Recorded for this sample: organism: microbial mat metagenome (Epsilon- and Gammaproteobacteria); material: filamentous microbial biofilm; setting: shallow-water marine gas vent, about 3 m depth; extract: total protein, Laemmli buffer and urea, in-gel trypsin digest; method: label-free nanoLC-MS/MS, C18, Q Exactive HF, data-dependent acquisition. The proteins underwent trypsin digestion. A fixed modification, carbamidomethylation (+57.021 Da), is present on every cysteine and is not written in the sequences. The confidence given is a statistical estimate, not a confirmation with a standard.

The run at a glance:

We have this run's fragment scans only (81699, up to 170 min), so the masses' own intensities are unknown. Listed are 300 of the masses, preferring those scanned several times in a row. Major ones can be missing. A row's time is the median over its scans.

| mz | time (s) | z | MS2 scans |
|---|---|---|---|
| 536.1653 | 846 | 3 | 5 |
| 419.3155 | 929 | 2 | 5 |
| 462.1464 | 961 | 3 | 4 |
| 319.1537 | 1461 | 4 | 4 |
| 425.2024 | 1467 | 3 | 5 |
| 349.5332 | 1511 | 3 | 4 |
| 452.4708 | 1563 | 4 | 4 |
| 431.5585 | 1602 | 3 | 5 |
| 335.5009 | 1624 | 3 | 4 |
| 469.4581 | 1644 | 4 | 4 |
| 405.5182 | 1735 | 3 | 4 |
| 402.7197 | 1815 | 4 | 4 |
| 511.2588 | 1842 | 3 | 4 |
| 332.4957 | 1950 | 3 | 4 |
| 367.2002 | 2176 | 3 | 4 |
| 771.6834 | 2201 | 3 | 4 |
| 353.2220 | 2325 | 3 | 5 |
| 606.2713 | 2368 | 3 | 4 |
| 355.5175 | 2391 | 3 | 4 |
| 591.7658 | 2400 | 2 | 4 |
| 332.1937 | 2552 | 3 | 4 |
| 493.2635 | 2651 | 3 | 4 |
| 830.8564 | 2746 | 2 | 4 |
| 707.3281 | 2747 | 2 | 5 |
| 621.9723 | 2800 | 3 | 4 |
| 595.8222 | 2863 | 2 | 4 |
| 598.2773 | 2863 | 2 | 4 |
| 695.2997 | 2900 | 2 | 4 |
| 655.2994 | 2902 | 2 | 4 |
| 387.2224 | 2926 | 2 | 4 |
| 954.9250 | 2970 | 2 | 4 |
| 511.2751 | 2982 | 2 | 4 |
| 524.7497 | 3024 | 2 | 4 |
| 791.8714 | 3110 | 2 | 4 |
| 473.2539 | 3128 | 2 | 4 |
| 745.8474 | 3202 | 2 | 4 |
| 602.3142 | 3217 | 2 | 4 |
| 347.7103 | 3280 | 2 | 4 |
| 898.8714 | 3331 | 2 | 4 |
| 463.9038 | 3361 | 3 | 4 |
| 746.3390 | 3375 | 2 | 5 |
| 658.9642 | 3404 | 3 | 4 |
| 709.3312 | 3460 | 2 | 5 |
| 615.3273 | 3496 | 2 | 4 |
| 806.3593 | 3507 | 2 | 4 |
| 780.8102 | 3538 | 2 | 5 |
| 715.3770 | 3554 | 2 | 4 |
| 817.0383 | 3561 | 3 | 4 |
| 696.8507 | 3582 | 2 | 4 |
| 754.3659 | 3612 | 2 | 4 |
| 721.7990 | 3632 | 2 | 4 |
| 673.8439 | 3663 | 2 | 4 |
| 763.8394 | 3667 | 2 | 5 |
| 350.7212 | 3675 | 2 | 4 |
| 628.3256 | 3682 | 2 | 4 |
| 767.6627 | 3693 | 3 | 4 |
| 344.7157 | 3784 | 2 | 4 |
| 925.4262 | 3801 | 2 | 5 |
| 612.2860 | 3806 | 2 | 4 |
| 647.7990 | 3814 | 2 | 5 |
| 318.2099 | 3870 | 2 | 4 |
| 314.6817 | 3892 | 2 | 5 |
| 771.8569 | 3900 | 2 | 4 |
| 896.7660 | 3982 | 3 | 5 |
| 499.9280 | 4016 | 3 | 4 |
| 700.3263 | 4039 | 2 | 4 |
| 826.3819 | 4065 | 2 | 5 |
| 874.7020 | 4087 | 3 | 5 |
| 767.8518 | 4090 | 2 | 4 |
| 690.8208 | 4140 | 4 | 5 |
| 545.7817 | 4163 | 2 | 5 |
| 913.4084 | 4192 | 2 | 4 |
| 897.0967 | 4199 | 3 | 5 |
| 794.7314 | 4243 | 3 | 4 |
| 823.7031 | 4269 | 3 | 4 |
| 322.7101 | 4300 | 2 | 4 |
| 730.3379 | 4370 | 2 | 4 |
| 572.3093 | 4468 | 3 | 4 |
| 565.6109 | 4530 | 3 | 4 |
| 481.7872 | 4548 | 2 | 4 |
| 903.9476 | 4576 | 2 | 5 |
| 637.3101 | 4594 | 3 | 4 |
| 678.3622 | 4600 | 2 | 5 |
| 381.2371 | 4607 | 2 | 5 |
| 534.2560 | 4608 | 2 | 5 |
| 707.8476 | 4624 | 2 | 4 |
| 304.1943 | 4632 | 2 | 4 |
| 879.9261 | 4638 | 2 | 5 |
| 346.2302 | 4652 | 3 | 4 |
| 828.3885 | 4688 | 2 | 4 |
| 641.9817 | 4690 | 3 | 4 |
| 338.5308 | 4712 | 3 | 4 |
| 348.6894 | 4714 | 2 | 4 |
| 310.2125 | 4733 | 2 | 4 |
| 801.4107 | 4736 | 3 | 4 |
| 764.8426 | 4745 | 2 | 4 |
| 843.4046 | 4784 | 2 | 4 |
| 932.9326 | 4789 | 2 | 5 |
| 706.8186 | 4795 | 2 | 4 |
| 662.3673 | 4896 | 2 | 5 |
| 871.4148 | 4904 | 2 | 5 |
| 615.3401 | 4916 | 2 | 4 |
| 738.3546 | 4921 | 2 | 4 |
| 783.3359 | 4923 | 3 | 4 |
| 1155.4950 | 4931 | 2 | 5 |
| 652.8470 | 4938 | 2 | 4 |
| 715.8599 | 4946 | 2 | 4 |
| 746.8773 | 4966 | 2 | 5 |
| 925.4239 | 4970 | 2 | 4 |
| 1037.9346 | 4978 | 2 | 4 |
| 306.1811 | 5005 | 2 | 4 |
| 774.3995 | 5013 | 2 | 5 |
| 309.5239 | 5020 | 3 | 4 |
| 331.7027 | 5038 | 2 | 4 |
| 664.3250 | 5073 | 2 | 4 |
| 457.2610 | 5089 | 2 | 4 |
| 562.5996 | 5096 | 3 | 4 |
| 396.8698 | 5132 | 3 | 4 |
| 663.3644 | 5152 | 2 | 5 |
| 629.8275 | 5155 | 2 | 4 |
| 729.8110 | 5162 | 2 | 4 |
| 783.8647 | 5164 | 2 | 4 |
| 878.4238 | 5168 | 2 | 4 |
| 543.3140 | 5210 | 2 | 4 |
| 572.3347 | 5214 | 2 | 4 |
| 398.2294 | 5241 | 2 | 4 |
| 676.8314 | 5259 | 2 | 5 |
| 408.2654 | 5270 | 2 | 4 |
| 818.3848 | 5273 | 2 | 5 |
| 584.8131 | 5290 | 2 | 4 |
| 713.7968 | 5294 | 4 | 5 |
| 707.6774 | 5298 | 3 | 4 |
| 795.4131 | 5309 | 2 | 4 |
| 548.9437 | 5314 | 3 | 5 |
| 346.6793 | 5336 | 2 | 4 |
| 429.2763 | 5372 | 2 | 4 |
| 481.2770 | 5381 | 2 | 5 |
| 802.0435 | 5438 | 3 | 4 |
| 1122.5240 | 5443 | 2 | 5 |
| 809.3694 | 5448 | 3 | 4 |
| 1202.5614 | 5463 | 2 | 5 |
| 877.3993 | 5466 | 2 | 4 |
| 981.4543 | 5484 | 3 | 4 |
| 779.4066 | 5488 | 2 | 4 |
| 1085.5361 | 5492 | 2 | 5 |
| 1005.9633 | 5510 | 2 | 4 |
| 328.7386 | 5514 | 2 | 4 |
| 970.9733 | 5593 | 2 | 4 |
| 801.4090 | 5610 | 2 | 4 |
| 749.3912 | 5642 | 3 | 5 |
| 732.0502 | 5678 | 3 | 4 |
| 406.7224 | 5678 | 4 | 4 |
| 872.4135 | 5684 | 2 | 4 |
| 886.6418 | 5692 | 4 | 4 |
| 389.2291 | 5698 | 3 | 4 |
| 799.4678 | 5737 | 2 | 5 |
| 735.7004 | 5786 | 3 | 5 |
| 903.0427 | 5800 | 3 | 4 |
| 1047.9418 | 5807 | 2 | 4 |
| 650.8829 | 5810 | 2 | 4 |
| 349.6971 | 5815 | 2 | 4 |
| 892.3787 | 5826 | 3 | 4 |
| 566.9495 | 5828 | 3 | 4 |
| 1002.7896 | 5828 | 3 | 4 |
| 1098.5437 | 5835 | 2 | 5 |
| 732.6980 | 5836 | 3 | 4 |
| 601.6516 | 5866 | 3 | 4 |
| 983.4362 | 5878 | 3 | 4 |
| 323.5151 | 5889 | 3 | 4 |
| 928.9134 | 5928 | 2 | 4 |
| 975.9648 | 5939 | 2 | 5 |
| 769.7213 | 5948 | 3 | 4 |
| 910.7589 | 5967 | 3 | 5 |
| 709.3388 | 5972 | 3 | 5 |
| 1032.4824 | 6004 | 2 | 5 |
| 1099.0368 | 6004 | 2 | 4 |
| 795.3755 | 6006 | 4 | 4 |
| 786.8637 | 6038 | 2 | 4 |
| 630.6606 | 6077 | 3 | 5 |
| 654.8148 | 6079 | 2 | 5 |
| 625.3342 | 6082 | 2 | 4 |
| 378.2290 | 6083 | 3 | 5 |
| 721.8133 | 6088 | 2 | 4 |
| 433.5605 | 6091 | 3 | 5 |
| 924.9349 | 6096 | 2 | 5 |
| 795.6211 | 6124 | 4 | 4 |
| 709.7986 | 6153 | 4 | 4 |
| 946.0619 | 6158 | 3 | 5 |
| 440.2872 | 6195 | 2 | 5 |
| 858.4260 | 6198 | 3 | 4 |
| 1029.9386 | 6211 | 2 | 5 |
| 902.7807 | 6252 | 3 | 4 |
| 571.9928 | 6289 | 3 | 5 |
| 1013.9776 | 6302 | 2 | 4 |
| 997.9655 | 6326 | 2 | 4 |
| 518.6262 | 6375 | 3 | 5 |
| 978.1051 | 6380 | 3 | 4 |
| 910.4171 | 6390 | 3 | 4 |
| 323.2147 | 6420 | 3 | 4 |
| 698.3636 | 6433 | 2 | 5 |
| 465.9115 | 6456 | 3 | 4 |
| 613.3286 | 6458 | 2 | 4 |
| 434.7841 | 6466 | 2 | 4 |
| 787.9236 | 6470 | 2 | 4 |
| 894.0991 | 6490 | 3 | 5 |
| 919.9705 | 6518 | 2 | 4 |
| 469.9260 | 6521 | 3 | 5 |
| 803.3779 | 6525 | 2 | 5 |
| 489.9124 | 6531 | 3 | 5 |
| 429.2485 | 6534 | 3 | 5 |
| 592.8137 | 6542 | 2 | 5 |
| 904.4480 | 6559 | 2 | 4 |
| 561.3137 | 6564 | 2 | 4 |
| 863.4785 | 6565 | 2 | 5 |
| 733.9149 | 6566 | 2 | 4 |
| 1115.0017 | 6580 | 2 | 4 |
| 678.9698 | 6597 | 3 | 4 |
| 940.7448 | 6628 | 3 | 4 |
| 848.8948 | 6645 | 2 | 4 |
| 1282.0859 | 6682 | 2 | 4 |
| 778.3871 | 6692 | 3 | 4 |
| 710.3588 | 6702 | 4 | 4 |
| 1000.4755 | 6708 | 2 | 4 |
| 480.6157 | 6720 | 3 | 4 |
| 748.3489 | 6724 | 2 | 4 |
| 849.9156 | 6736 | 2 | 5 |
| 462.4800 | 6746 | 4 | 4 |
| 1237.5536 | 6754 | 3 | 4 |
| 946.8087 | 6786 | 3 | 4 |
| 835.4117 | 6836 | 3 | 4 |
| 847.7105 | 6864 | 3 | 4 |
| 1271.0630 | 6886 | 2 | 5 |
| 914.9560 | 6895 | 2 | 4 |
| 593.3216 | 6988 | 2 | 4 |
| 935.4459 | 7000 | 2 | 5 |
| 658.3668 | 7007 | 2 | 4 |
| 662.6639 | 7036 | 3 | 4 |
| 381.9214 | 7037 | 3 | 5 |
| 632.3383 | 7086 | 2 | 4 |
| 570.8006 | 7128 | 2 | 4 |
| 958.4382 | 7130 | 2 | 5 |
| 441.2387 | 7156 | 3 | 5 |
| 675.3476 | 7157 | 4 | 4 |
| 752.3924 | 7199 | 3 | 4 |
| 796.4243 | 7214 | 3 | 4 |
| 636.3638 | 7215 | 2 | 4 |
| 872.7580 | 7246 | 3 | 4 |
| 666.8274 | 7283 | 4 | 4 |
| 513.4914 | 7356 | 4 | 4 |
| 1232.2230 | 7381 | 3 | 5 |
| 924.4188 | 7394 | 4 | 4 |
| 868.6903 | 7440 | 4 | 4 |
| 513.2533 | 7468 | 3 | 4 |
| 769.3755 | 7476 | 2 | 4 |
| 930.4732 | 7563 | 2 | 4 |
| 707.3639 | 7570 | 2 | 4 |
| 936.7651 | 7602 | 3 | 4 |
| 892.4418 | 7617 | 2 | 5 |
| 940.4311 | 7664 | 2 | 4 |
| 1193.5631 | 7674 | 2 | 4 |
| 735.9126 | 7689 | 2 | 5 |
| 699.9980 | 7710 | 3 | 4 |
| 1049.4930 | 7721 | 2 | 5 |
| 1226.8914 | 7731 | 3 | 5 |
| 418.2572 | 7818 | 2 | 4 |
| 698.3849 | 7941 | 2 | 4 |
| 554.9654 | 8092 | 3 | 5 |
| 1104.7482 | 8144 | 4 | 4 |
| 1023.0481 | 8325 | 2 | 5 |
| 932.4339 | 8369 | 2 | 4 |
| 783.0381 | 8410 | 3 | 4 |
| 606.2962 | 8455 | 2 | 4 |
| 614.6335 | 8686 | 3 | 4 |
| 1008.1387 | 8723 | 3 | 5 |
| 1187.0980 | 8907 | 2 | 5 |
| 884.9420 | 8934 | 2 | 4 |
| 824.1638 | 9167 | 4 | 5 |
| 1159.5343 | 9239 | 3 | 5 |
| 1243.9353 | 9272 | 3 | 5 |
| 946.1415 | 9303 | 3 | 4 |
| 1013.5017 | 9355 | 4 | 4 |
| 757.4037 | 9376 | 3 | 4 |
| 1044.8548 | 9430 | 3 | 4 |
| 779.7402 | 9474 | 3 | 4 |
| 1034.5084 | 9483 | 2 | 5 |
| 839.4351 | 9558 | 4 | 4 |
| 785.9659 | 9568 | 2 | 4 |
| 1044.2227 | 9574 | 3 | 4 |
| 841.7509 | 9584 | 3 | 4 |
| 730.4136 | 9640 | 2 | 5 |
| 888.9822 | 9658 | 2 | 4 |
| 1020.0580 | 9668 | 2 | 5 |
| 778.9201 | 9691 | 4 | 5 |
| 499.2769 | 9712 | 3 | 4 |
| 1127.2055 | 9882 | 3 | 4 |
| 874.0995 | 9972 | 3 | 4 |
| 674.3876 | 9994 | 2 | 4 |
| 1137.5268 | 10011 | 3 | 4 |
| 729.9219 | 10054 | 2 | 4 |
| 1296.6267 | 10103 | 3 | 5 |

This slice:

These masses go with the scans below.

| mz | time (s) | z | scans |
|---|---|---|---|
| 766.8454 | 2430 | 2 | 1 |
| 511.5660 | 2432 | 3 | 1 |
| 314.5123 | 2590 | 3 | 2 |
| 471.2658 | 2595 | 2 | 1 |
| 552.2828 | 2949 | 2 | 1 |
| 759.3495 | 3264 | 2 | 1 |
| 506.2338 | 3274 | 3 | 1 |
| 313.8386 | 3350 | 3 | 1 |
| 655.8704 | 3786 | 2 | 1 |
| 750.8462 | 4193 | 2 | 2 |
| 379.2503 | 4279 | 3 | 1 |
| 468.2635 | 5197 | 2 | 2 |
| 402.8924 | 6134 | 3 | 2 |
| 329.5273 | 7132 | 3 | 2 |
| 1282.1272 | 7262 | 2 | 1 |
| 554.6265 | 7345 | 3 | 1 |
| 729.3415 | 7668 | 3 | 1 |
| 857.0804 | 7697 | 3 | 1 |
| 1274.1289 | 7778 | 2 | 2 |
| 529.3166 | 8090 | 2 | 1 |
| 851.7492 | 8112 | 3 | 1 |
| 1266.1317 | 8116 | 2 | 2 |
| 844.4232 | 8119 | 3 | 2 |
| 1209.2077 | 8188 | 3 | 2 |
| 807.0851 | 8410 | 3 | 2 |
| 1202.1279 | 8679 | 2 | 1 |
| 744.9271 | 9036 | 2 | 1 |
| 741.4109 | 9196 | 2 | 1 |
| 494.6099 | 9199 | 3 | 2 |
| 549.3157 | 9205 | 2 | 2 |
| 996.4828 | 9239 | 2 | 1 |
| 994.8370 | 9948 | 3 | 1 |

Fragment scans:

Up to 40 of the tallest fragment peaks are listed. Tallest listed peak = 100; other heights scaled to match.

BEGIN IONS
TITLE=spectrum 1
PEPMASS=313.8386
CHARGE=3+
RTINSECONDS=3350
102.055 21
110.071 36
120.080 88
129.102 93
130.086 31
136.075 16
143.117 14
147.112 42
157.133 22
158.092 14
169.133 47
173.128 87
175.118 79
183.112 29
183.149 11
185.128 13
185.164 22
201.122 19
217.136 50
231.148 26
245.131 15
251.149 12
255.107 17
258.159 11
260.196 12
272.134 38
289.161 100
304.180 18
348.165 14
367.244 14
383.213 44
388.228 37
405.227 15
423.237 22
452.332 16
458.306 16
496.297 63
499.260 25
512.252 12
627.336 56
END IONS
Interpretation: KFFEVNR
Chance of being right: 75%
Competing matches: something unlisted (prob. 25%)
Annotated peaks: 102.055 (imm(E)), 120.080 (imm(F)), 158.092 (y1-NH3), 175.118 (y1), 258.159 (b2-H2O), 272.134 (y2-NH3), 289.161 (y2), 388.228 (y3), 405.227 (b3-H2O), 423.237 (b3), 499.260 (y4-H2O)

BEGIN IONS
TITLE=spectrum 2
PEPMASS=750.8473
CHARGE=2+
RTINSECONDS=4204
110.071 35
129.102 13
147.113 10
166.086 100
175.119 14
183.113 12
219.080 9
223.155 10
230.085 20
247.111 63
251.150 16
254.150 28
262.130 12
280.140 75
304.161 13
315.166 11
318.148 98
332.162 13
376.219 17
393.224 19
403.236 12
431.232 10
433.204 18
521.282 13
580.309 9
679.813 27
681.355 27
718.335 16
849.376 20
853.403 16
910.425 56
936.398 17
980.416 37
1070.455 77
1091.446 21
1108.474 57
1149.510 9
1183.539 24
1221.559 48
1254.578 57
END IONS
Interpretation: AAHLQMMAVDEER
Chance of being right: 99%
Annotated peaks: 110.071 (imm(H)), 175.119 (y1), 223.155 (internal-HL-CO), 251.150 (internal-HL), 262.130 (b3-H2O), 280.140 (b3), 304.161 (y2), 318.148 (b6-NH3++), 393.224 (b4), 433.204 (y3), 521.282 (b5), 679.813 (y11++), 718.335 (y6), 849.376 (y7), 980.416 (y8), 1091.446 (y9-NH3), 1108.474 (y9), 1221.559 (y10)

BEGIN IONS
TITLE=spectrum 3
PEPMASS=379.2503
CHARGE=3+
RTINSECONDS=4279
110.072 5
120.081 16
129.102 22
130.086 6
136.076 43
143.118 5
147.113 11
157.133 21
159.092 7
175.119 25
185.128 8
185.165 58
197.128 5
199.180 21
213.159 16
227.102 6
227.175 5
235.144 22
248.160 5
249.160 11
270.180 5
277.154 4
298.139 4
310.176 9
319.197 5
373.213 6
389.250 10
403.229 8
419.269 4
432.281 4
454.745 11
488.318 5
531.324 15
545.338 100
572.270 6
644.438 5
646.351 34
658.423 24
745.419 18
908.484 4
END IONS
Interpretation: LAIAAGIHLKK isolated at M+1
Chance of being right: 35%
Competing matches: something unlisted (prob. 65%)
Annotated peaks: 110.072 (imm(H)), 129.102 (y1-H2O), 130.086 (y1-NH3), 147.113 (y1), 157.133 (a2), 185.128 (b2), 419.269 (y8++)

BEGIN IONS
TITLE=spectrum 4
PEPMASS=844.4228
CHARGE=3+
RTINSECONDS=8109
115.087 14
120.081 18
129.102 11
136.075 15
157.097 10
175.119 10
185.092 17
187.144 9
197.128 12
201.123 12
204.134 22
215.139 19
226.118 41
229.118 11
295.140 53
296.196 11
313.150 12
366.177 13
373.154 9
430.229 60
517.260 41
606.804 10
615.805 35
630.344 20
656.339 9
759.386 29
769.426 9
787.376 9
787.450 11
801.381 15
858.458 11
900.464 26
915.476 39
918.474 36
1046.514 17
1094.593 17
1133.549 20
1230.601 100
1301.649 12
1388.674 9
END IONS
Interpretation: ITVGPVGYMPQSAPSMGVELSPEGK
Chance of being right: 99%
Annotated peaks: 129.102 (y1-H2O), 136.075 (imm(Y)), 157.097 (internal-VG), 185.092 (internal-PS), 187.144 (a2), 197.128 (b2-H2O), 201.123 (internal-TV), 204.134 (y2), 215.139 (b2), 226.118 (internal-PQ), 229.118 (internal-VE), 295.140 (internal-PQS-H2O), 296.196 (b3-H2O), 313.150 (internal-PQS), 373.154 (internal-PSMG), 430.229 (y4), 517.260 (y5), 606.804 (y12-H2O++), 615.805 (y12++), 630.344 (y6), 759.386 (y7), 769.426 (b8-H2O), 858.458 (y8), 900.464 (b9-H2O), 915.476 (y9), 918.474 (b9), 1046.514 (y10), 1133.549 (y11), 1301.649 (b13), 1388.674 (y14)

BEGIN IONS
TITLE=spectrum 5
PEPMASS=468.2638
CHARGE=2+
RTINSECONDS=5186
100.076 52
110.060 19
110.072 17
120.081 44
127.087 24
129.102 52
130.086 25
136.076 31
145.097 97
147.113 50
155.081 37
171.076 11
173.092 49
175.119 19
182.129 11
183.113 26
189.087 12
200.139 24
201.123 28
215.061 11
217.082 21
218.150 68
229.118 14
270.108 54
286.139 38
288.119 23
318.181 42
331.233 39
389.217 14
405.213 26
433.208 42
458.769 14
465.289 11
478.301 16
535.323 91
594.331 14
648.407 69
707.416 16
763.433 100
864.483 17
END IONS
Interpretation: ATDIGFIAK
Chance of being right: 99%
Annotated peaks: 120.081 (imm(F)), 129.102 (y1-H2O), 130.086 (y1-NH3), 145.097 (a2), 147.113 (y1), 155.081 (b2-H2O), 173.092 (b2), 189.087 (internal-TD-CO), 200.139 (y2-H2O), 201.123 (y2-NH3), 217.082 (internal-TD), 218.150 (y2), 229.118 (internal-DI), 270.108 (b3-H2O), 286.139 (internal-DIG), 288.119 (b3), 318.181 (internal-IGF), 331.233 (y3), 389.217 (internal-GFIA), 433.208 (internal-DIGF), 478.301 (y4), 535.323 (y5), 648.407 (y6), 763.433 (y7), 864.483 (y8)

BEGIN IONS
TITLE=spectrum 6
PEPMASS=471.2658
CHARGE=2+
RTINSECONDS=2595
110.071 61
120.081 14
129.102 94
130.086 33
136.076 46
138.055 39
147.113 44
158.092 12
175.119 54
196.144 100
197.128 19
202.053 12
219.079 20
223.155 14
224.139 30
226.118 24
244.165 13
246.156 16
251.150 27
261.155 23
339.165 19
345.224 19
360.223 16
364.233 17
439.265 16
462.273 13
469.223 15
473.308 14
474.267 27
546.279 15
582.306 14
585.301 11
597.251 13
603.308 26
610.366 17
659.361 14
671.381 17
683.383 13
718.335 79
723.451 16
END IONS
Interpretation: SMLHIVNK
Chance of being right: 99%
Annotated peaks: 110.071 (imm(H)), 129.102 (y1-H2O), 130.086 (y1-NH3), 147.113 (y1), 219.079 (b2), 261.155 (y2), 360.223 (y3), 364.233 (internal-LHI), 469.223 (b4), 473.308 (y4), 582.306 (b5), 610.366 (y5), 723.451 (y6)

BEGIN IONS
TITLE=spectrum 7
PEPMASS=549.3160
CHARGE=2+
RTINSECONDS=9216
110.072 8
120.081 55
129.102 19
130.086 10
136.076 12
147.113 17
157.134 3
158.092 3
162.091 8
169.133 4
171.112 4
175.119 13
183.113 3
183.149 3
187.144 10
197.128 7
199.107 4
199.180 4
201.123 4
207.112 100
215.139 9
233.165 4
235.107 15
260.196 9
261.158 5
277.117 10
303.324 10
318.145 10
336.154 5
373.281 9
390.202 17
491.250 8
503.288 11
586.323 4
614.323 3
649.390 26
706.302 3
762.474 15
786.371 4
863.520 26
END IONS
Interpretation: SFTLFELLK
Chance of being right: 99%
Annotated peaks: 120.081 (imm(F)), 129.102 (y1-H2O), 130.086 (y1-NH3), 147.113 (y1), 187.144 (internal-TL-CO), 197.128 (internal-TL-H2O), 207.112 (a2), 215.139 (internal-TL), 233.165 (internal-LF-CO), 235.107 (b2), 260.196 (y2), 261.158 (internal-LF), 277.117 (internal-FE), 318.145 (b3-H2O), 336.154 (b3), 373.281 (y3), 390.202 (internal-LFE), 491.250 (internal-TLFE), 503.288 (internal-LFEL), 649.390 (y5), 762.474 (y6), 863.520 (y7)

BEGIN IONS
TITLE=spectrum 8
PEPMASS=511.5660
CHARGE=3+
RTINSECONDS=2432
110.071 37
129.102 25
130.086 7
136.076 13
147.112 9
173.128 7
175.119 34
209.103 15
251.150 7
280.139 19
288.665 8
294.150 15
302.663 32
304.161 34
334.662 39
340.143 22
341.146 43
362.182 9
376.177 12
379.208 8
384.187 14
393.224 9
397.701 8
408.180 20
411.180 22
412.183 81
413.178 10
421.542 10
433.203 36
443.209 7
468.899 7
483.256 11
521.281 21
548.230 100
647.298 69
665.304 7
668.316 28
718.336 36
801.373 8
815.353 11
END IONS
Compared with scan 2, this peptide measures about 32.00 Da heavier. The peaks in common include that scan's b3, b4, b5, y1, y2, y3 and y6.
Interpretation: AAHLQM[+15.9949]M[+15.9949]AVDEER
Chance of being right: 99%
Annotated peaks: 110.071 (imm(H)), 175.119 (y1), 209.103 (internal-AH), 251.150 (internal-HL), 280.139 (b3), 304.161 (y2), 334.662 (b6++), 379.208 (internal-HLQ), 393.224 (b4), 408.180 (b7++), 433.203 (y3), 521.281 (b5), 548.230 (y4), 647.298 (y5), 668.316 (b6), 718.336 (y6), 801.373 (y7-CH4SO), 815.353 (b7)

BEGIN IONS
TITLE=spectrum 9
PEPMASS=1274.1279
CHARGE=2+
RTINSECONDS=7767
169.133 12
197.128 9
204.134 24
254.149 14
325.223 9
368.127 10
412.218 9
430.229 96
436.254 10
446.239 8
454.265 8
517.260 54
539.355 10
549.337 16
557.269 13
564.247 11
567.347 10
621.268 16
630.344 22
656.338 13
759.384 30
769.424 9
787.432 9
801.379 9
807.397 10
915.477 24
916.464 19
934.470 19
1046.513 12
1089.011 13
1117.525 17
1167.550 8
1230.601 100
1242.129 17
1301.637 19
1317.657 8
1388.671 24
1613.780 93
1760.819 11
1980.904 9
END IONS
Relative to scan 4, this peptide measures about 15.99 Da heavier. Shared peaks include scan 4's y2, y4, y5, y6, y7, y9, y10 and y14. Shifted by that mass: that scan's b9 to 934.470, b13 to 1317.657.
Interpretation: ITVGPVGYM[+15.9949]PQSAPSMGVELSPEGK
Chance of being right: 99%
Annotated peaks: 197.128 (b2-H2O), 204.134 (y2), 254.149 (internal-VGP), 368.127 (internal-GYM[+15.9949]), 412.218 (y4-H2O), 430.229 (y4), 517.260 (y5), 539.355 (a6), 549.337 (b6-H2O), 564.247 (internal-PVGYM[+15.9949]), 567.347 (b6), 630.344 (y6), 759.384 (y7), 769.424 (b8-H2O), 787.432 (b8), 807.397 (y16++), 915.477 (y9), 916.464 (b9-H2O), 934.470 (b9), 1046.513 (y10), 1089.011 (y21++), 1117.525 (y22++), 1230.601 (y12), 1242.129 (parent-CH4SO++), 1301.637 (y13), 1317.657 (b13), 1388.671 (y14), 1613.780 (y16), 1760.819 (y17), 1980.904 (y19)

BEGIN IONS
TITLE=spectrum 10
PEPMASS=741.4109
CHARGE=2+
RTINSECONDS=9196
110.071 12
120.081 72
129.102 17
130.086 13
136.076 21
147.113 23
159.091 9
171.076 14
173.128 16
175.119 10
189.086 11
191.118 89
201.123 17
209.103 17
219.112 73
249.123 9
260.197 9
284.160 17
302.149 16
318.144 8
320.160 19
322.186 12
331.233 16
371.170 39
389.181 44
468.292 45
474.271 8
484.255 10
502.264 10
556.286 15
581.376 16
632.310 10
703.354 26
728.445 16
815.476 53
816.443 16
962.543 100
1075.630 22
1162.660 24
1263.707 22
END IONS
Interpretation: AFTSIFSFIHALK
Chance of being right: 99%
Annotated peaks: 110.071 (imm(H)), 120.081 (imm(F)), 129.102 (y1-H2O), 130.086 (y1-NH3), 147.113 (y1), 171.076 (internal-TS-H2O), 173.128 (internal-SI-CO), 189.086 (internal-TS), 191.118 (a2), 201.123 (internal-SI), 209.103 (internal-HA), 219.112 (b2), 249.123 (internal-FT), 260.197 (y2), 302.149 (b3-H2O), 320.160 (b3), 322.186 (internal-IHA), 331.233 (y3), 389.181 (b4-H2O), 468.292 (y4), 502.264 (b5-H2O), 581.376 (y5), 728.445 (y6), 815.476 (y7), 962.543 (y8), 1075.630 (y9), 1162.660 (y10), 1263.707 (y11)

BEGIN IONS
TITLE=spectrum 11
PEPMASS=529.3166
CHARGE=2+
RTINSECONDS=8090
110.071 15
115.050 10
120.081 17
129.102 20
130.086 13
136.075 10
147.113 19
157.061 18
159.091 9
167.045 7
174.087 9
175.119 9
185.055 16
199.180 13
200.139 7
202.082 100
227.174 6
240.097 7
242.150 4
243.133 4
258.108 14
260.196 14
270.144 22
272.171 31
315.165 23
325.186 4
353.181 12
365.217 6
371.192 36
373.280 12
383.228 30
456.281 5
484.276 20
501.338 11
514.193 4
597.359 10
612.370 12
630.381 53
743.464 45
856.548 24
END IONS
Interpretation: SNLIEQLIK
Chance of being right: 50%
Competing matches: SNLLEQLIK (prob. 50%)
Leucine and isoleucine cannot be told apart here.
Annotated peaks for the first candidate: 129.102 (y1-H2O), 130.086 (y1-NH3), 147.113 (y1), 174.087 (a2), 185.055 (b2-NH3), 199.180 (internal-LI-CO), 202.082 (b2), 227.174 (internal-LI), 240.097 (internal-EQ-H2O), 242.150 (internal-QL), 243.133 (internal-IE), 258.108 (internal-EQ), 260.196 (y2), 315.165 (b3), 353.181 (internal-IEQ-H2O), 371.192 (internal-IEQ), 373.280 (y3), 484.276 (internal-LIEQ), 501.338 (y4), 612.370 (y5-H2O), 630.381 (y5), 743.464 (y6), 856.548 (y7)

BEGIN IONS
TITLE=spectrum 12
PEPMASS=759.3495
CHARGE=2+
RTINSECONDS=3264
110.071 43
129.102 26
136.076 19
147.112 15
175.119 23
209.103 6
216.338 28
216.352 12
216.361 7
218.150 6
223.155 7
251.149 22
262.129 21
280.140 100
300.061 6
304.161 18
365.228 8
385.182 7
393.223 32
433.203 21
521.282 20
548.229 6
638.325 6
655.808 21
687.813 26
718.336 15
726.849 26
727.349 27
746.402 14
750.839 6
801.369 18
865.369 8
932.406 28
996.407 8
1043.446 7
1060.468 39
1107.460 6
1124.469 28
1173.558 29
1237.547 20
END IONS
Interpretation: AAHLQMM[+15.9949]AVDEER isolated at M+1
Chance of being right: 98%
Annotated peaks: 110.071 (imm(H)), 175.119 (y1), 209.103 (internal-AH), 223.155 (internal-HL-CO), 251.149 (internal-HL), 262.129 (b3-H2O), 280.140 (b3), 304.161 (y2), 365.228 (a4), 393.223 (b4), 433.203 (y3), 521.282 (b5), 548.229 (y4), 655.808 (y11-CH4SO++), 687.813 (y11++), 718.336 (y6), 726.849 (parent-CH4SO++), 727.349 (parent-CH4SO++ isotope), 801.369 (y7-CH4SO), 865.369 (y7), 932.406 (y8-CH4SO), 996.407 (y8), 1060.468 (y9-CH4SO), 1124.469 (y9), 1173.558 (y10-CH4SO), 1237.547 (y10)

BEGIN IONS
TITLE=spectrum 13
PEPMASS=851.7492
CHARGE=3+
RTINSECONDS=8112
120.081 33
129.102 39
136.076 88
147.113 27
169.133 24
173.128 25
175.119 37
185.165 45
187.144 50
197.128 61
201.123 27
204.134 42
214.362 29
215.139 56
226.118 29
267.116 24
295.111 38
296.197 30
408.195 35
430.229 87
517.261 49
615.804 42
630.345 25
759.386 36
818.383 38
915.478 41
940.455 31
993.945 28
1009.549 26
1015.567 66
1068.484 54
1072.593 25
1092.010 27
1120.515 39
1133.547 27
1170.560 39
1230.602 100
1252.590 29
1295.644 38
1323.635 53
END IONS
Interpretation: no confident match

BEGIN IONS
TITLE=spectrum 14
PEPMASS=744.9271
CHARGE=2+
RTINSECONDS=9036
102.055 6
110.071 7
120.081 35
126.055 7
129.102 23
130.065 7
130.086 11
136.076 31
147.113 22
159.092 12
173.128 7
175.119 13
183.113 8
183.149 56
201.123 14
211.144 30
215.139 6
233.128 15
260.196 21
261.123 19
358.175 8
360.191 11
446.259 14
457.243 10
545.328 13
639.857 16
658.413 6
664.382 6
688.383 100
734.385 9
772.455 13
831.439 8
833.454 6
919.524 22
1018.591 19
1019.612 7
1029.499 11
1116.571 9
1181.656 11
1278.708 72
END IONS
Interpretation: LPPYVFNIVGELK
Chance of being right: 99%
Annotated peaks: 102.055 (imm(E)), 120.081 (imm(F)), 129.102 (y1-H2O), 130.086 (y1-NH3), 136.076 (imm(Y)), 147.113 (y1), 183.149 (a2), 211.144 (b2), 233.128 (internal-PY-CO), 260.196 (y2), 261.123 (internal-PY), 358.175 (internal-PPY), 360.191 (internal-PYV), 446.259 (y4), 457.243 (internal-PPYV), 545.328 (y5), 639.857 (y11++), 658.413 (y6), 688.383 (y12++), 734.385 (internal-PYVFNI), 772.455 (y7), 831.439 (b7), 919.524 (y8), 1018.591 (y9), 1181.656 (y10), 1278.708 (y11)

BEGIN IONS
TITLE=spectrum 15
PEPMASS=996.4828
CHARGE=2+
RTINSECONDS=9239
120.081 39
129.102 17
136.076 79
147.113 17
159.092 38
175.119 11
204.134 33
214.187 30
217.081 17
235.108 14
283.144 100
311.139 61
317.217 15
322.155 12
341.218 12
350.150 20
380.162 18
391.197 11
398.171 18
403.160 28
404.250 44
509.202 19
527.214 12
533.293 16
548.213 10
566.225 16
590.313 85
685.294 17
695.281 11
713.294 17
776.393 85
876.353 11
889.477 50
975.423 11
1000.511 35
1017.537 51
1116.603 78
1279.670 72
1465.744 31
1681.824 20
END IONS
Interpretation: YFSEWYVQLWGESLGK
Chance of being right: 99%
Annotated peaks: 120.081 (imm(F)), 129.102 (y1-H2O), 136.076 (imm(Y)), 147.113 (y1), 159.092 (imm(W)), 204.134 (y2), 217.081 (internal-SE), 235.108 (internal-FS), 283.144 (a2), 311.139 (b2), 317.217 (y3), 322.155 (internal-WY-CO), 341.218 (internal-VQL), 350.150 (internal-WY), 380.162 (b3-H2O), 391.197 (internal-YVQ), 398.171 (b3), 403.160 (internal-SEW), 404.250 (y4), 509.202 (b4-H2O), 527.214 (b4), 533.293 (y5), 566.225 (internal-SEWY), 590.313 (y6), 685.294 (a5), 695.281 (b5-H2O), 713.294 (b5), 776.393 (y7), 876.353 (b6), 889.477 (y8), 975.423 (b7), 1000.511 (y9-NH3), 1017.537 (y9), 1116.603 (y10), 1279.670 (y11), 1465.744 (y12), 1681.824 (y14)

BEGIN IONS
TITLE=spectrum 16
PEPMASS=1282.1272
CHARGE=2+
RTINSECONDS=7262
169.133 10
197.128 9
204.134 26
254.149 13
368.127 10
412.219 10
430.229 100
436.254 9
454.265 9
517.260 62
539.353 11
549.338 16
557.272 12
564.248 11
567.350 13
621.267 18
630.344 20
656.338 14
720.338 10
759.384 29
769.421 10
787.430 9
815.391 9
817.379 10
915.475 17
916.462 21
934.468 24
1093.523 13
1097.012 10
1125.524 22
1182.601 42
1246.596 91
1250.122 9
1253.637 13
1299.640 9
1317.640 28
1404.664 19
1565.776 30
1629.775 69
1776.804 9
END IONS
Relative to scan 9, this peptide measures about 16.00 Da heavier. The peaks in common include scan 9's b9, b13, y2, y4, y5, y6, y7 and y9. Moved by the same mass, divided by the ion's charge: scan 9's y14 to 1404.664, y16 to 1629.775, y16++ to 815.391, y17 to 1776.804, y21++ to 1097.012.
Interpretation: ITVGPVGYM[+15.9949]PQSAPSM[+15.9949]GVELSPEGK
Chance of being right: 99%
Annotated peaks: 197.128 (b2-H2O), 204.134 (y2), 254.149 (internal-VGP), 368.127 (internal-GYM[+15.9949]), 412.219 (y4-H2O), 430.229 (y4), 517.260 (y5), 539.353 (a6), 549.338 (b6-H2O), 564.248 (internal-PVGYM[+15.9949]), 567.350 (b6), 630.344 (y6), 759.384 (y7), 769.421 (b8-H2O), 787.430 (b8), 815.391 (y16++), 915.475 (y9), 916.462 (b9-H2O), 934.468 (b9), 1093.523 (y22-CH4SO++), 1097.012 (y21++), 1125.524 (y22++), 1182.601 (y12-CH4SO), 1250.122 (parent-CH4SO++), 1253.637 (y13-CH4SO), 1299.640 (b13-H2O), 1317.640 (b13), 1404.664 (y14), 1565.776 (y16-CH4SO), 1629.775 (y16), 1776.804 (y17)

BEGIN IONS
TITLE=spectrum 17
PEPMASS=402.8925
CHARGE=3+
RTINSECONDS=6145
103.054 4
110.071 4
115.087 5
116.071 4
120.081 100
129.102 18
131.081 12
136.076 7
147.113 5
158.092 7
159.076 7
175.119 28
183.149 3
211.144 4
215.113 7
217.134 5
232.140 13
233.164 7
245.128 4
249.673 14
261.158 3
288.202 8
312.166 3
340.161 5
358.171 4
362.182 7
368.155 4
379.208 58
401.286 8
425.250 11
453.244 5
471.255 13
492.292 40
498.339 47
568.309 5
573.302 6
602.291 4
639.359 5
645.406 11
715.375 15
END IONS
Interpretation: LKGGDPFIFGR
Chance of being right: 98%
Annotated peaks: 120.081 (imm(F)), 158.092 (y1-NH3), 175.119 (y1), 215.113 (y2-NH3), 217.134 (internal-PF-CO), 232.140 (y2), 233.164 (internal-FI-CO), 245.128 (internal-PF), 261.158 (internal-FI), 358.171 (internal-KGGD), 362.182 (y3-NH3), 379.208 (y3), 453.244 (b5-H2O), 471.255 (b5), 492.292 (y4), 568.309 (b6), 639.359 (y5), 715.375 (b7)

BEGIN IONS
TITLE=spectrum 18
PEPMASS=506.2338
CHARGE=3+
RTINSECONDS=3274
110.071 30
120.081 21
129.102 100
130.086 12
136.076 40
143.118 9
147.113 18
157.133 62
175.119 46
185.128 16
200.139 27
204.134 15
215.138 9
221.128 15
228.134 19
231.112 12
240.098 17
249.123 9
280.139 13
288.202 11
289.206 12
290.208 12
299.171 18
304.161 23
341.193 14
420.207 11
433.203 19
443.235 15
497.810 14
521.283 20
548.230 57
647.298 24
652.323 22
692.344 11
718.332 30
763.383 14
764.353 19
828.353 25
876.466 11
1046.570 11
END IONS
Compared with scan 8, the neutral mass is about 16.00 Da lighter. The peaks in common include scan 8's b3, b5, y1, y2, y3, y4, y5 and y6. Moved by the same mass: that scan's b6 to 652.323.
Interpretation: AAHLQMM[+15.9949]AVDEER
Chance of being right: 95%
Annotated peaks: 110.071 (imm(H)), 175.119 (y1), 280.139 (b3), 304.161 (y2), 433.203 (y3), 521.283 (b5), 548.230 (y4), 647.298 (y5), 652.323 (b6), 718.332 (y6)

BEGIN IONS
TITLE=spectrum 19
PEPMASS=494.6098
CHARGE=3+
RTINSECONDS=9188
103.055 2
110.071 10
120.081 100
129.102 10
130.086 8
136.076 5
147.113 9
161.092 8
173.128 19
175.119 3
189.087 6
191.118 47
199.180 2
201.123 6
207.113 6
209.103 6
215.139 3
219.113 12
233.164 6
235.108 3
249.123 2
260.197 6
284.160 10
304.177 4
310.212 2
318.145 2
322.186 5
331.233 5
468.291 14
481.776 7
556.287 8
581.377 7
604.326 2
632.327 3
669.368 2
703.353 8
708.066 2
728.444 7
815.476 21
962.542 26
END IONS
Same neutral mass as scan 10, in a different charge state and at about the same time. Recurring here: that scan's y1, y2, y3, y4, y5, y6, y7 and y8.
Interpretation: AFTSIFSFIHALK
Chance of being right: 99%
Annotated peaks: 110.071 (imm(H)), 120.081 (imm(F)), 129.102 (y1-H2O), 130.086 (y1-NH3), 147.113 (y1), 161.092 (internal-TS-CO), 173.128 (internal-SI-CO), 189.087 (internal-TS), 191.118 (a2), 201.123 (internal-SI), 207.113 (internal-FS-CO), 209.103 (internal-HA), 219.113 (b2), 235.108 (internal-FS), 249.123 (internal-FT), 260.197 (y2), 322.186 (internal-IHA), 331.233 (y3), 468.291 (y4), 481.776 (y8++), 581.377 (y5), 728.444 (y6), 815.476 (y7), 962.542 (y8)

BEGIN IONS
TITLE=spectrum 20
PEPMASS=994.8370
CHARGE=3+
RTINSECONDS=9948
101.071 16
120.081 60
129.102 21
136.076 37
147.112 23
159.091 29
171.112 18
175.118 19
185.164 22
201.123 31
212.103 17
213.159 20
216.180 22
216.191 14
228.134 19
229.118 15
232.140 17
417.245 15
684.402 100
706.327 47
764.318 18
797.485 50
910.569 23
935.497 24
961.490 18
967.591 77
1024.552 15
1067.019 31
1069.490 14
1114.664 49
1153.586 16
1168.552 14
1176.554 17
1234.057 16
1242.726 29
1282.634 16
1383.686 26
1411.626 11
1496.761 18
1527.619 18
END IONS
Interpretation: ENEDVMHLIESDDLVQFGIIPELIGR isolated at M+1
Chance of being right: 90%
Annotated peaks: 101.071 (imm(Q)), 120.081 (imm(F)), 171.112 (internal-GI), 175.118 (y1), 185.164 (internal-LV-CO), 201.123 (internal-DL-CO), 213.159 (internal-LV), 228.134 (internal-VQ), 229.118 (internal-DL), 232.140 (y2), 684.402 (y6), 764.318 (b13++), 797.485 (y7), 910.569 (y8), 967.591 (y9), 1114.664 (y10), 1242.726 (y11), 1527.619 (b13)

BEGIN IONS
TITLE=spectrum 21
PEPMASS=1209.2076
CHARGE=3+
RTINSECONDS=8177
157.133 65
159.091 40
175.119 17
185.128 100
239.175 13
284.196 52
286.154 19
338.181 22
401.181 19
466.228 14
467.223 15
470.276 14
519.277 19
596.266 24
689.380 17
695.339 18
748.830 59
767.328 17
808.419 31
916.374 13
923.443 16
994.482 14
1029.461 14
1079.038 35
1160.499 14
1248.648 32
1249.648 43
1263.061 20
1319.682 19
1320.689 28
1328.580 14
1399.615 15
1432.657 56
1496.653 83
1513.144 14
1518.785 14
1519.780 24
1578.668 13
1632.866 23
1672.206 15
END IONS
Interpretation: AIVWDQDAAMGSNYHVEEIPEDMVEISET[+27.9949]YR
Chance of being right: 40%
Competing matches: something unlisted (prob. 60%)
Annotated peaks: 157.133 (a2), 159.091 (imm(W)), 175.119 (y1), 185.128 (b2), 284.196 (b3), 286.154 (internal-VW), 338.181 (y2), 401.181 (internal-VWD), 467.223 (y3), 470.276 (b4), 596.266 (y4), 748.830 (y12++), 1263.061 (y21++), 1328.580 (y22++), 1496.653 (y12), 1578.668 (y27++)

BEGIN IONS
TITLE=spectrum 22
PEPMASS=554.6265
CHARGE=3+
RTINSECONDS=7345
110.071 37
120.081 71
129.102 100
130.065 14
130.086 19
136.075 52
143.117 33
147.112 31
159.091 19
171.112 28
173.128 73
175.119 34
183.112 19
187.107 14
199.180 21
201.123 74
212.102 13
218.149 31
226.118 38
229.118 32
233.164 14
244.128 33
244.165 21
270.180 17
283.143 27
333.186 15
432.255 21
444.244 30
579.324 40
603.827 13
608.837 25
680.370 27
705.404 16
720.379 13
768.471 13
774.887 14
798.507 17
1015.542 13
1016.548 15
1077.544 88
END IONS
Interpretation: IDIDKPNWTFVASR
Chance of being right: 99%
Annotated peaks: 120.081 (imm(F)), 159.091 (imm(W)), 175.119 (y1), 201.123 (a2), 229.118 (b2), 333.186 (y3), 432.255 (y4), 579.324 (y5), 680.370 (y6), 774.887 (y13++), 1077.544 (y9)

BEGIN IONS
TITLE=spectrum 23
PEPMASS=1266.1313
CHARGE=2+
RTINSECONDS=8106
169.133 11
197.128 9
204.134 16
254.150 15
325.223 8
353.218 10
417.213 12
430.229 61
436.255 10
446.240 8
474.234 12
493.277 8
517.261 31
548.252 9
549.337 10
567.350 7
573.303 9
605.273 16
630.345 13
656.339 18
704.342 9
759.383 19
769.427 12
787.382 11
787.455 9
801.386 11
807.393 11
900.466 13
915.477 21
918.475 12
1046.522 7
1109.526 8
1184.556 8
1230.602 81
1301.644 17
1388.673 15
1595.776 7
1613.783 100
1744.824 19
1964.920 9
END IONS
Same neutral mass as scan 4, at another charge and at about the same time. The peaks in common include scan 4's y2, y4, y5, y6, y7, y9, y10 and y14.
Interpretation: ITVGPVGYMPQSAPSMGVELSPEGK
Chance of being right: 99%
Annotated peaks: 197.128 (b2-H2O), 204.134 (y2), 254.150 (internal-VGP), 353.218 (b4-H2O), 417.213 (internal-PVGY), 430.229 (y4), 517.261 (y5), 548.252 (internal-PVGYM), 549.337 (b6-H2O), 567.350 (b6), 630.345 (y6), 759.383 (y7), 769.427 (b8-H2O), 807.393 (y16++), 900.466 (b9-H2O), 915.477 (y9), 918.475 (b9), 1046.522 (y10), 1109.526 (y22++), 1301.644 (b13), 1388.673 (y14), 1595.776 (y16-H2O), 1613.783 (y16), 1744.824 (y17), 1964.920 (y19)

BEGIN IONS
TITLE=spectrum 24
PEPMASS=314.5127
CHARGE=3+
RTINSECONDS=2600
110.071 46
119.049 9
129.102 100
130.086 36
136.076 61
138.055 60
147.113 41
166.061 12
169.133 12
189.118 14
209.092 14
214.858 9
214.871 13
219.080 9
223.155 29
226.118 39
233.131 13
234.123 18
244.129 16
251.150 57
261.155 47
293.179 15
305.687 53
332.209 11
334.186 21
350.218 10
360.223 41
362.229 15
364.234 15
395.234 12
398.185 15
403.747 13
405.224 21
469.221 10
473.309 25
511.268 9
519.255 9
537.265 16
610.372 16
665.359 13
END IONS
Same neutral mass as scan 6, in a different charge state and at about the same time. Recurring here: scan 6's b2, b4, y1, y2, y3, y4 and y5.
Interpretation: SMLHIVNK
Chance of being right: 99%
Annotated peaks: 110.071 (imm(H)), 129.102 (y1-H2O), 130.086 (y1-NH3), 147.113 (y1), 219.080 (b2), 244.129 (y2-NH3), 261.155 (y2), 305.687 (y5++), 350.218 (internal-HIV), 360.223 (y3), 362.229 (y6++), 364.234 (internal-LHI), 469.221 (b4), 473.309 (y4), 610.372 (y5)

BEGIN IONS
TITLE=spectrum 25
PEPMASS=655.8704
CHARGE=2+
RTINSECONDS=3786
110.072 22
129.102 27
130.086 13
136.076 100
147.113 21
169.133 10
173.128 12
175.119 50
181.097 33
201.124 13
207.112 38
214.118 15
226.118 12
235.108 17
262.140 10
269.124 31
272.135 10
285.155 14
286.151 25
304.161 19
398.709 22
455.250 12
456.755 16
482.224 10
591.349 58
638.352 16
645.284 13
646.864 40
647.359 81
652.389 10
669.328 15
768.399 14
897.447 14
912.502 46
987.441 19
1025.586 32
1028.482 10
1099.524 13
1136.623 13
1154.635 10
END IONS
Interpretation: ERLPYHIINR
Chance of being right: 99%
Annotated peaks: 110.072 (imm(H)), 136.076 (imm(Y)), 175.119 (y1), 269.124 (b2-NH3), 272.135 (y2-NH3), 286.151 (b2), 398.709 (b6++), 455.250 (b7++), 456.755 (y7++), 591.349 (y9++), 646.864 (parent-H2O++), 647.359 (parent-NH3++), 652.389 (y5), 912.502 (y7), 1025.586 (y8), 1136.623 (b9)

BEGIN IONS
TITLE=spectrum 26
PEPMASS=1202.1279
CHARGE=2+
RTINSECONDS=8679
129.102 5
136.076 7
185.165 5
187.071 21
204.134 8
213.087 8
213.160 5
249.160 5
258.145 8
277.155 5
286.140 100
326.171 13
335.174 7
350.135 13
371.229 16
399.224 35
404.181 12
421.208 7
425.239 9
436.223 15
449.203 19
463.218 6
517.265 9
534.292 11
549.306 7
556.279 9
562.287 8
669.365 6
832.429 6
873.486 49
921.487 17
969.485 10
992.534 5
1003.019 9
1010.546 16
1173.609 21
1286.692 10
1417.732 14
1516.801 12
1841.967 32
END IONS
Interpretation: GEVIYPDIVM[+15.9949]IFHPQVITMGK
Chance of being right: 99%
Annotated peaks: 129.102 (y1-H2O), 136.076 (imm(Y)), 185.165 (internal-VI-CO), 187.071 (b2), 204.134 (y2), 213.087 (internal-PD), 213.160 (internal-VI), 249.160 (internal-IY-CO), 258.145 (a3), 277.155 (internal-IY), 286.140 (b3), 326.171 (internal-PDI), 335.174 (y3), 371.229 (a4), 399.224 (b4), 425.239 (internal-PDIV), 436.223 (y4), 534.292 (a5), 549.306 (y5), 562.287 (b5), 873.486 (y8), 921.487 (y16++), 992.534 (y9-H2O), 1003.019 (y17++), 1010.546 (y9), 1173.609 (y20++), 1417.732 (y12), 1516.801 (y13), 1841.967 (y16)

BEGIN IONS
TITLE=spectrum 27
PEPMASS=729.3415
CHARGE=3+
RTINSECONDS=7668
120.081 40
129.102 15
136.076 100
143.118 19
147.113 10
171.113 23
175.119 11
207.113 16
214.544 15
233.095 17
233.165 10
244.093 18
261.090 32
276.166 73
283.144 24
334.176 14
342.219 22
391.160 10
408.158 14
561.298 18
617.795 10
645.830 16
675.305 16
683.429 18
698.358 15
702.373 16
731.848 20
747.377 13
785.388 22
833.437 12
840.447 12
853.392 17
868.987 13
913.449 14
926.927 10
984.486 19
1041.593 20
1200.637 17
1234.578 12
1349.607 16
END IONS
Interpretation: VAYFNELDSYAQAHSLDS[+27.9949]K
Chance of being right: 45%
Competing matches: VAYFNELDSYAQAHS[+27.9949]LDSK (prob. 45%); something unlisted (prob. 10%)
The doubt is over which residue is modified.
Annotated peaks for the first candidate: 120.081 (imm(F)), 129.102 (y1-H2O), 136.076 (imm(Y)), 143.118 (a2), 147.113 (y1), 171.113 (b2), 244.093 (internal-NE), 334.176 (b3), 391.160 (internal-FNE), 617.795 (y11++), 675.305 (y12++), 731.848 (y13++), 785.388 (y7), 853.392 (y15++), 913.449 (y8), 926.927 (y16++), 984.486 (y9), 1234.578 (y11), 1349.607 (y12)

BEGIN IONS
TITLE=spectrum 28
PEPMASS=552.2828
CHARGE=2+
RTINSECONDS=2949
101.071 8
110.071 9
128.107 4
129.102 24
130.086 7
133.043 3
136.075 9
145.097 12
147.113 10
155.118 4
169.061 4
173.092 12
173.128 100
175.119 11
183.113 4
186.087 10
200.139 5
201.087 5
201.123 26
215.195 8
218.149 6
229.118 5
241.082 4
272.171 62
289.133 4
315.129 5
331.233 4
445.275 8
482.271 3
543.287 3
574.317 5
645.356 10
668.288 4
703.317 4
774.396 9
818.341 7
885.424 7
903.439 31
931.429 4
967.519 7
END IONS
Interpretation: TVEEAENLAK
Chance of being right: 99%
Annotated peaks: 129.102 (y1-H2O), 130.086 (y1-NH3), 147.113 (y1), 173.092 (internal-EA-CO), 173.128 (a2), 183.113 (b2-H2O), 200.139 (y2-H2O), 201.087 (internal-EA), 201.123 (b2), 218.149 (y2), 229.118 (internal-VE), 315.129 (internal-AEN), 331.233 (y3), 445.275 (y4), 574.317 (y5), 645.356 (y6), 774.396 (y7), 885.424 (y8-H2O), 903.439 (y8)

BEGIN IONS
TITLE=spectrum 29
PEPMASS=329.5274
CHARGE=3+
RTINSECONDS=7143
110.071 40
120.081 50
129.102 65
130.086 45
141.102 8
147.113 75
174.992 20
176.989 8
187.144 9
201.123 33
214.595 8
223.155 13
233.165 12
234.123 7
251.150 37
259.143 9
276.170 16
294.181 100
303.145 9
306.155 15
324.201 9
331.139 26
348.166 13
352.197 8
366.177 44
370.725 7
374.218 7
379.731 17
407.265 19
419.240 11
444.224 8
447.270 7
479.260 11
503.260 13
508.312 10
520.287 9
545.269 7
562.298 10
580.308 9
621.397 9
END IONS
Interpretation: DLHLTIFK
Chance of being right: 99%
Annotated peaks: 110.071 (imm(H)), 120.081 (imm(F)), 129.102 (y1-H2O), 130.086 (y1-NH3), 147.113 (y1), 201.123 (a2), 223.155 (internal-LH-CO), 251.150 (internal-LH), 276.170 (y2-H2O), 294.181 (y2), 348.166 (b3-H2O), 352.197 (internal-HLT), 366.177 (b3), 370.725 (y6-H2O++), 379.731 (y6++), 407.265 (y3), 479.260 (b4), 508.312 (y4), 562.298 (b5-H2O), 580.308 (b5), 621.397 (y5)

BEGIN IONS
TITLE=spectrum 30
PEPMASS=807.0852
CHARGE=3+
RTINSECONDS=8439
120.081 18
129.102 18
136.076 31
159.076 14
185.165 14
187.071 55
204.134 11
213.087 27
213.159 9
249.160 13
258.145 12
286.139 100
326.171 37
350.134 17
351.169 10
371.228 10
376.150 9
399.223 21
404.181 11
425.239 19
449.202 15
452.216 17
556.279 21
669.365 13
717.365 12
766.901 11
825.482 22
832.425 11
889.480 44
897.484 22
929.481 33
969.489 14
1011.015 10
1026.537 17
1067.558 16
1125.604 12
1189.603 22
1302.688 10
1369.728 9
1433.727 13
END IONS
Compared with scan 26, this peptide measures about 15.99 Da heavier. Recurring here: that scan's b2, b3, b4 and y2. Moved by the same mass: that scan's y3 to 351.169, y4 to 452.216, y8 to 889.480, y9 to 1026.537, y12 to 1433.727.
Interpretation: GEVIYPDIVM[+15.9949]IFHPQVITM[+15.9949]GK
Chance of being right: 95%
Annotated peaks: 120.081 (imm(F)), 129.102 (y1-H2O), 136.076 (imm(Y)), 159.076 (a2), 185.165 (internal-VI-CO), 187.071 (b2), 204.134 (y2), 213.087 (internal-PD), 213.159 (internal-VI), 258.145 (a3), 286.139 (b3), 326.171 (internal-PDI), 351.169 (y3), 371.228 (a4), 376.150 (internal-YPD), 399.223 (b4), 425.239 (internal-PDIV), 452.216 (y4), 717.365 (y12++), 766.901 (y13++), 825.482 (y8-CH4SO), 889.480 (y8), 897.484 (y16-CH4SO++), 929.481 (y16++), 1011.015 (y17++), 1026.537 (y9), 1067.558 (y18++), 1369.728 (y12-CH4SO), 1433.727 (y12)

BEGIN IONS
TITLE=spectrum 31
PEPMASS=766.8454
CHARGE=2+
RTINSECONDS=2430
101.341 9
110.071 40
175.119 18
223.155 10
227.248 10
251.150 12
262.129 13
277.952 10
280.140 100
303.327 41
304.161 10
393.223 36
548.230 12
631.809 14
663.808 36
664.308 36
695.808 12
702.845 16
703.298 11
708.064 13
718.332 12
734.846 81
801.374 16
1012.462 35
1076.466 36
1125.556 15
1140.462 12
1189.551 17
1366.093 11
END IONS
Same neutral mass as scan 8, in a different charge state and at about the same time. Recurring here: scan 8's b3, b4, y1, y2, y4 and y6.
Interpretation: AAHLQM[+15.9949]M[+15.9949]AVDEER
Chance of being right: 99%
Annotated peaks: 110.071 (imm(H)), 175.119 (y1), 262.129 (b3-H2O), 280.140 (b3), 304.161 (y2), 393.223 (b4), 548.230 (y4), 663.808 (y11-CH4SO++), 664.308 (y11-CH4SO++ isotope), 695.808 (y11++), 718.332 (y6), 734.846 (parent-CH4SO++), 801.374 (y7-CH4SO), 1076.466 (y9-CH4SO), 1140.462 (y9), 1189.551 (y10-CH4SO)

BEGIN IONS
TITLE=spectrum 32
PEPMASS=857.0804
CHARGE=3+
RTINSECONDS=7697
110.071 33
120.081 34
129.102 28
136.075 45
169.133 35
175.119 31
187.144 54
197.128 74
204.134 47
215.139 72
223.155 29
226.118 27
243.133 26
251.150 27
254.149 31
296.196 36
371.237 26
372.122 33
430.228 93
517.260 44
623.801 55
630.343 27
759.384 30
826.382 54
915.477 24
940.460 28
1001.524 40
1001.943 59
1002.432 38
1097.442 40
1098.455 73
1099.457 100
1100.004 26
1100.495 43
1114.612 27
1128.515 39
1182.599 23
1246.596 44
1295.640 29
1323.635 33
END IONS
Interpretation: none found

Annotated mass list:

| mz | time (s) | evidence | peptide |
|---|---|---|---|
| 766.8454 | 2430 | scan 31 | AAHLQM[+15.9949]M[+15.9949]AVDEER |
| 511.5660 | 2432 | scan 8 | AAHLQM[+15.9949]M[+15.9949]AVDEER |
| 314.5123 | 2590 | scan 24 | SMLHIVNK |
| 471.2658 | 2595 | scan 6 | SMLHIVNK |
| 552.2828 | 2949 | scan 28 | TVEEAENLAK |
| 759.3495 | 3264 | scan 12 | AAHLQMM[+15.9949]AVDEER isolated at M+1 |
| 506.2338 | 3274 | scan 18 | AAHLQMM[+15.9949]AVDEER |
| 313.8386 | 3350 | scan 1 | KFFEVNR (uncertain) |
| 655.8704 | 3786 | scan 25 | ERLPYHIINR |
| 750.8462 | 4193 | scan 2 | AAHLQMMAVDEER |
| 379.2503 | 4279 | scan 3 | LAIAAGIHLKK isolated at M+1 (only a guess) |
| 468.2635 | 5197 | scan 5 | ATDIGFIAK |
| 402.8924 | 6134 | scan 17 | LKGGDPFIFGR |
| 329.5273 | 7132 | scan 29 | DLHLTIFK |
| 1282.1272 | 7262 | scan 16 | ITVGPVGYM[+15.9949]PQSAPSM[+15.9949]GVELSPEGK |
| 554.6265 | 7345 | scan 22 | IDIDKPNWTFVASR |
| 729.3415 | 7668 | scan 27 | VAYFNELDSYAQAHSLDS[+27.9949]K (site uncertain) |
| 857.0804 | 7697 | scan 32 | unknown |
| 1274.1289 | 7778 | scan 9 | ITVGPVGYM[+15.9949]PQSAPSMGVELSPEGK |
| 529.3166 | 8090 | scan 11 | SNLIEQLIK (I or L uncertain) |
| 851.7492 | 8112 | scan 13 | unknown |
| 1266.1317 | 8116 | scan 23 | ITVGPVGYMPQSAPSMGVELSPEGK |
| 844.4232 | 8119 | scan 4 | ITVGPVGYMPQSAPSMGVELSPEGK |
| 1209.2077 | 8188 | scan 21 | AIVWDQDAAMGSNYHVEEIPEDMVEISET[+27.9949]YR (only a guess) |
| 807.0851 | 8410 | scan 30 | GEVIYPDIVM[+15.9949]IFHPQVITM[+15.9949]GK |
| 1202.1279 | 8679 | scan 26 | GEVIYPDIVM[+15.9949]IFHPQVITMGK |
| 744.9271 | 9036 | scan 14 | LPPYVFNIVGELK |
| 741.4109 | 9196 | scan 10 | AFTSIFSFIHALK |
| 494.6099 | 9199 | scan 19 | AFTSIFSFIHALK |
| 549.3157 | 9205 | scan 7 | SFTLFELLK |
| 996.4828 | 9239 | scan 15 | YFSEWYVQLWGESLGK |
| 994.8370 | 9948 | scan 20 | ENEDVMHLIESDDLVQFGIIPELIGR isolated at M+1 |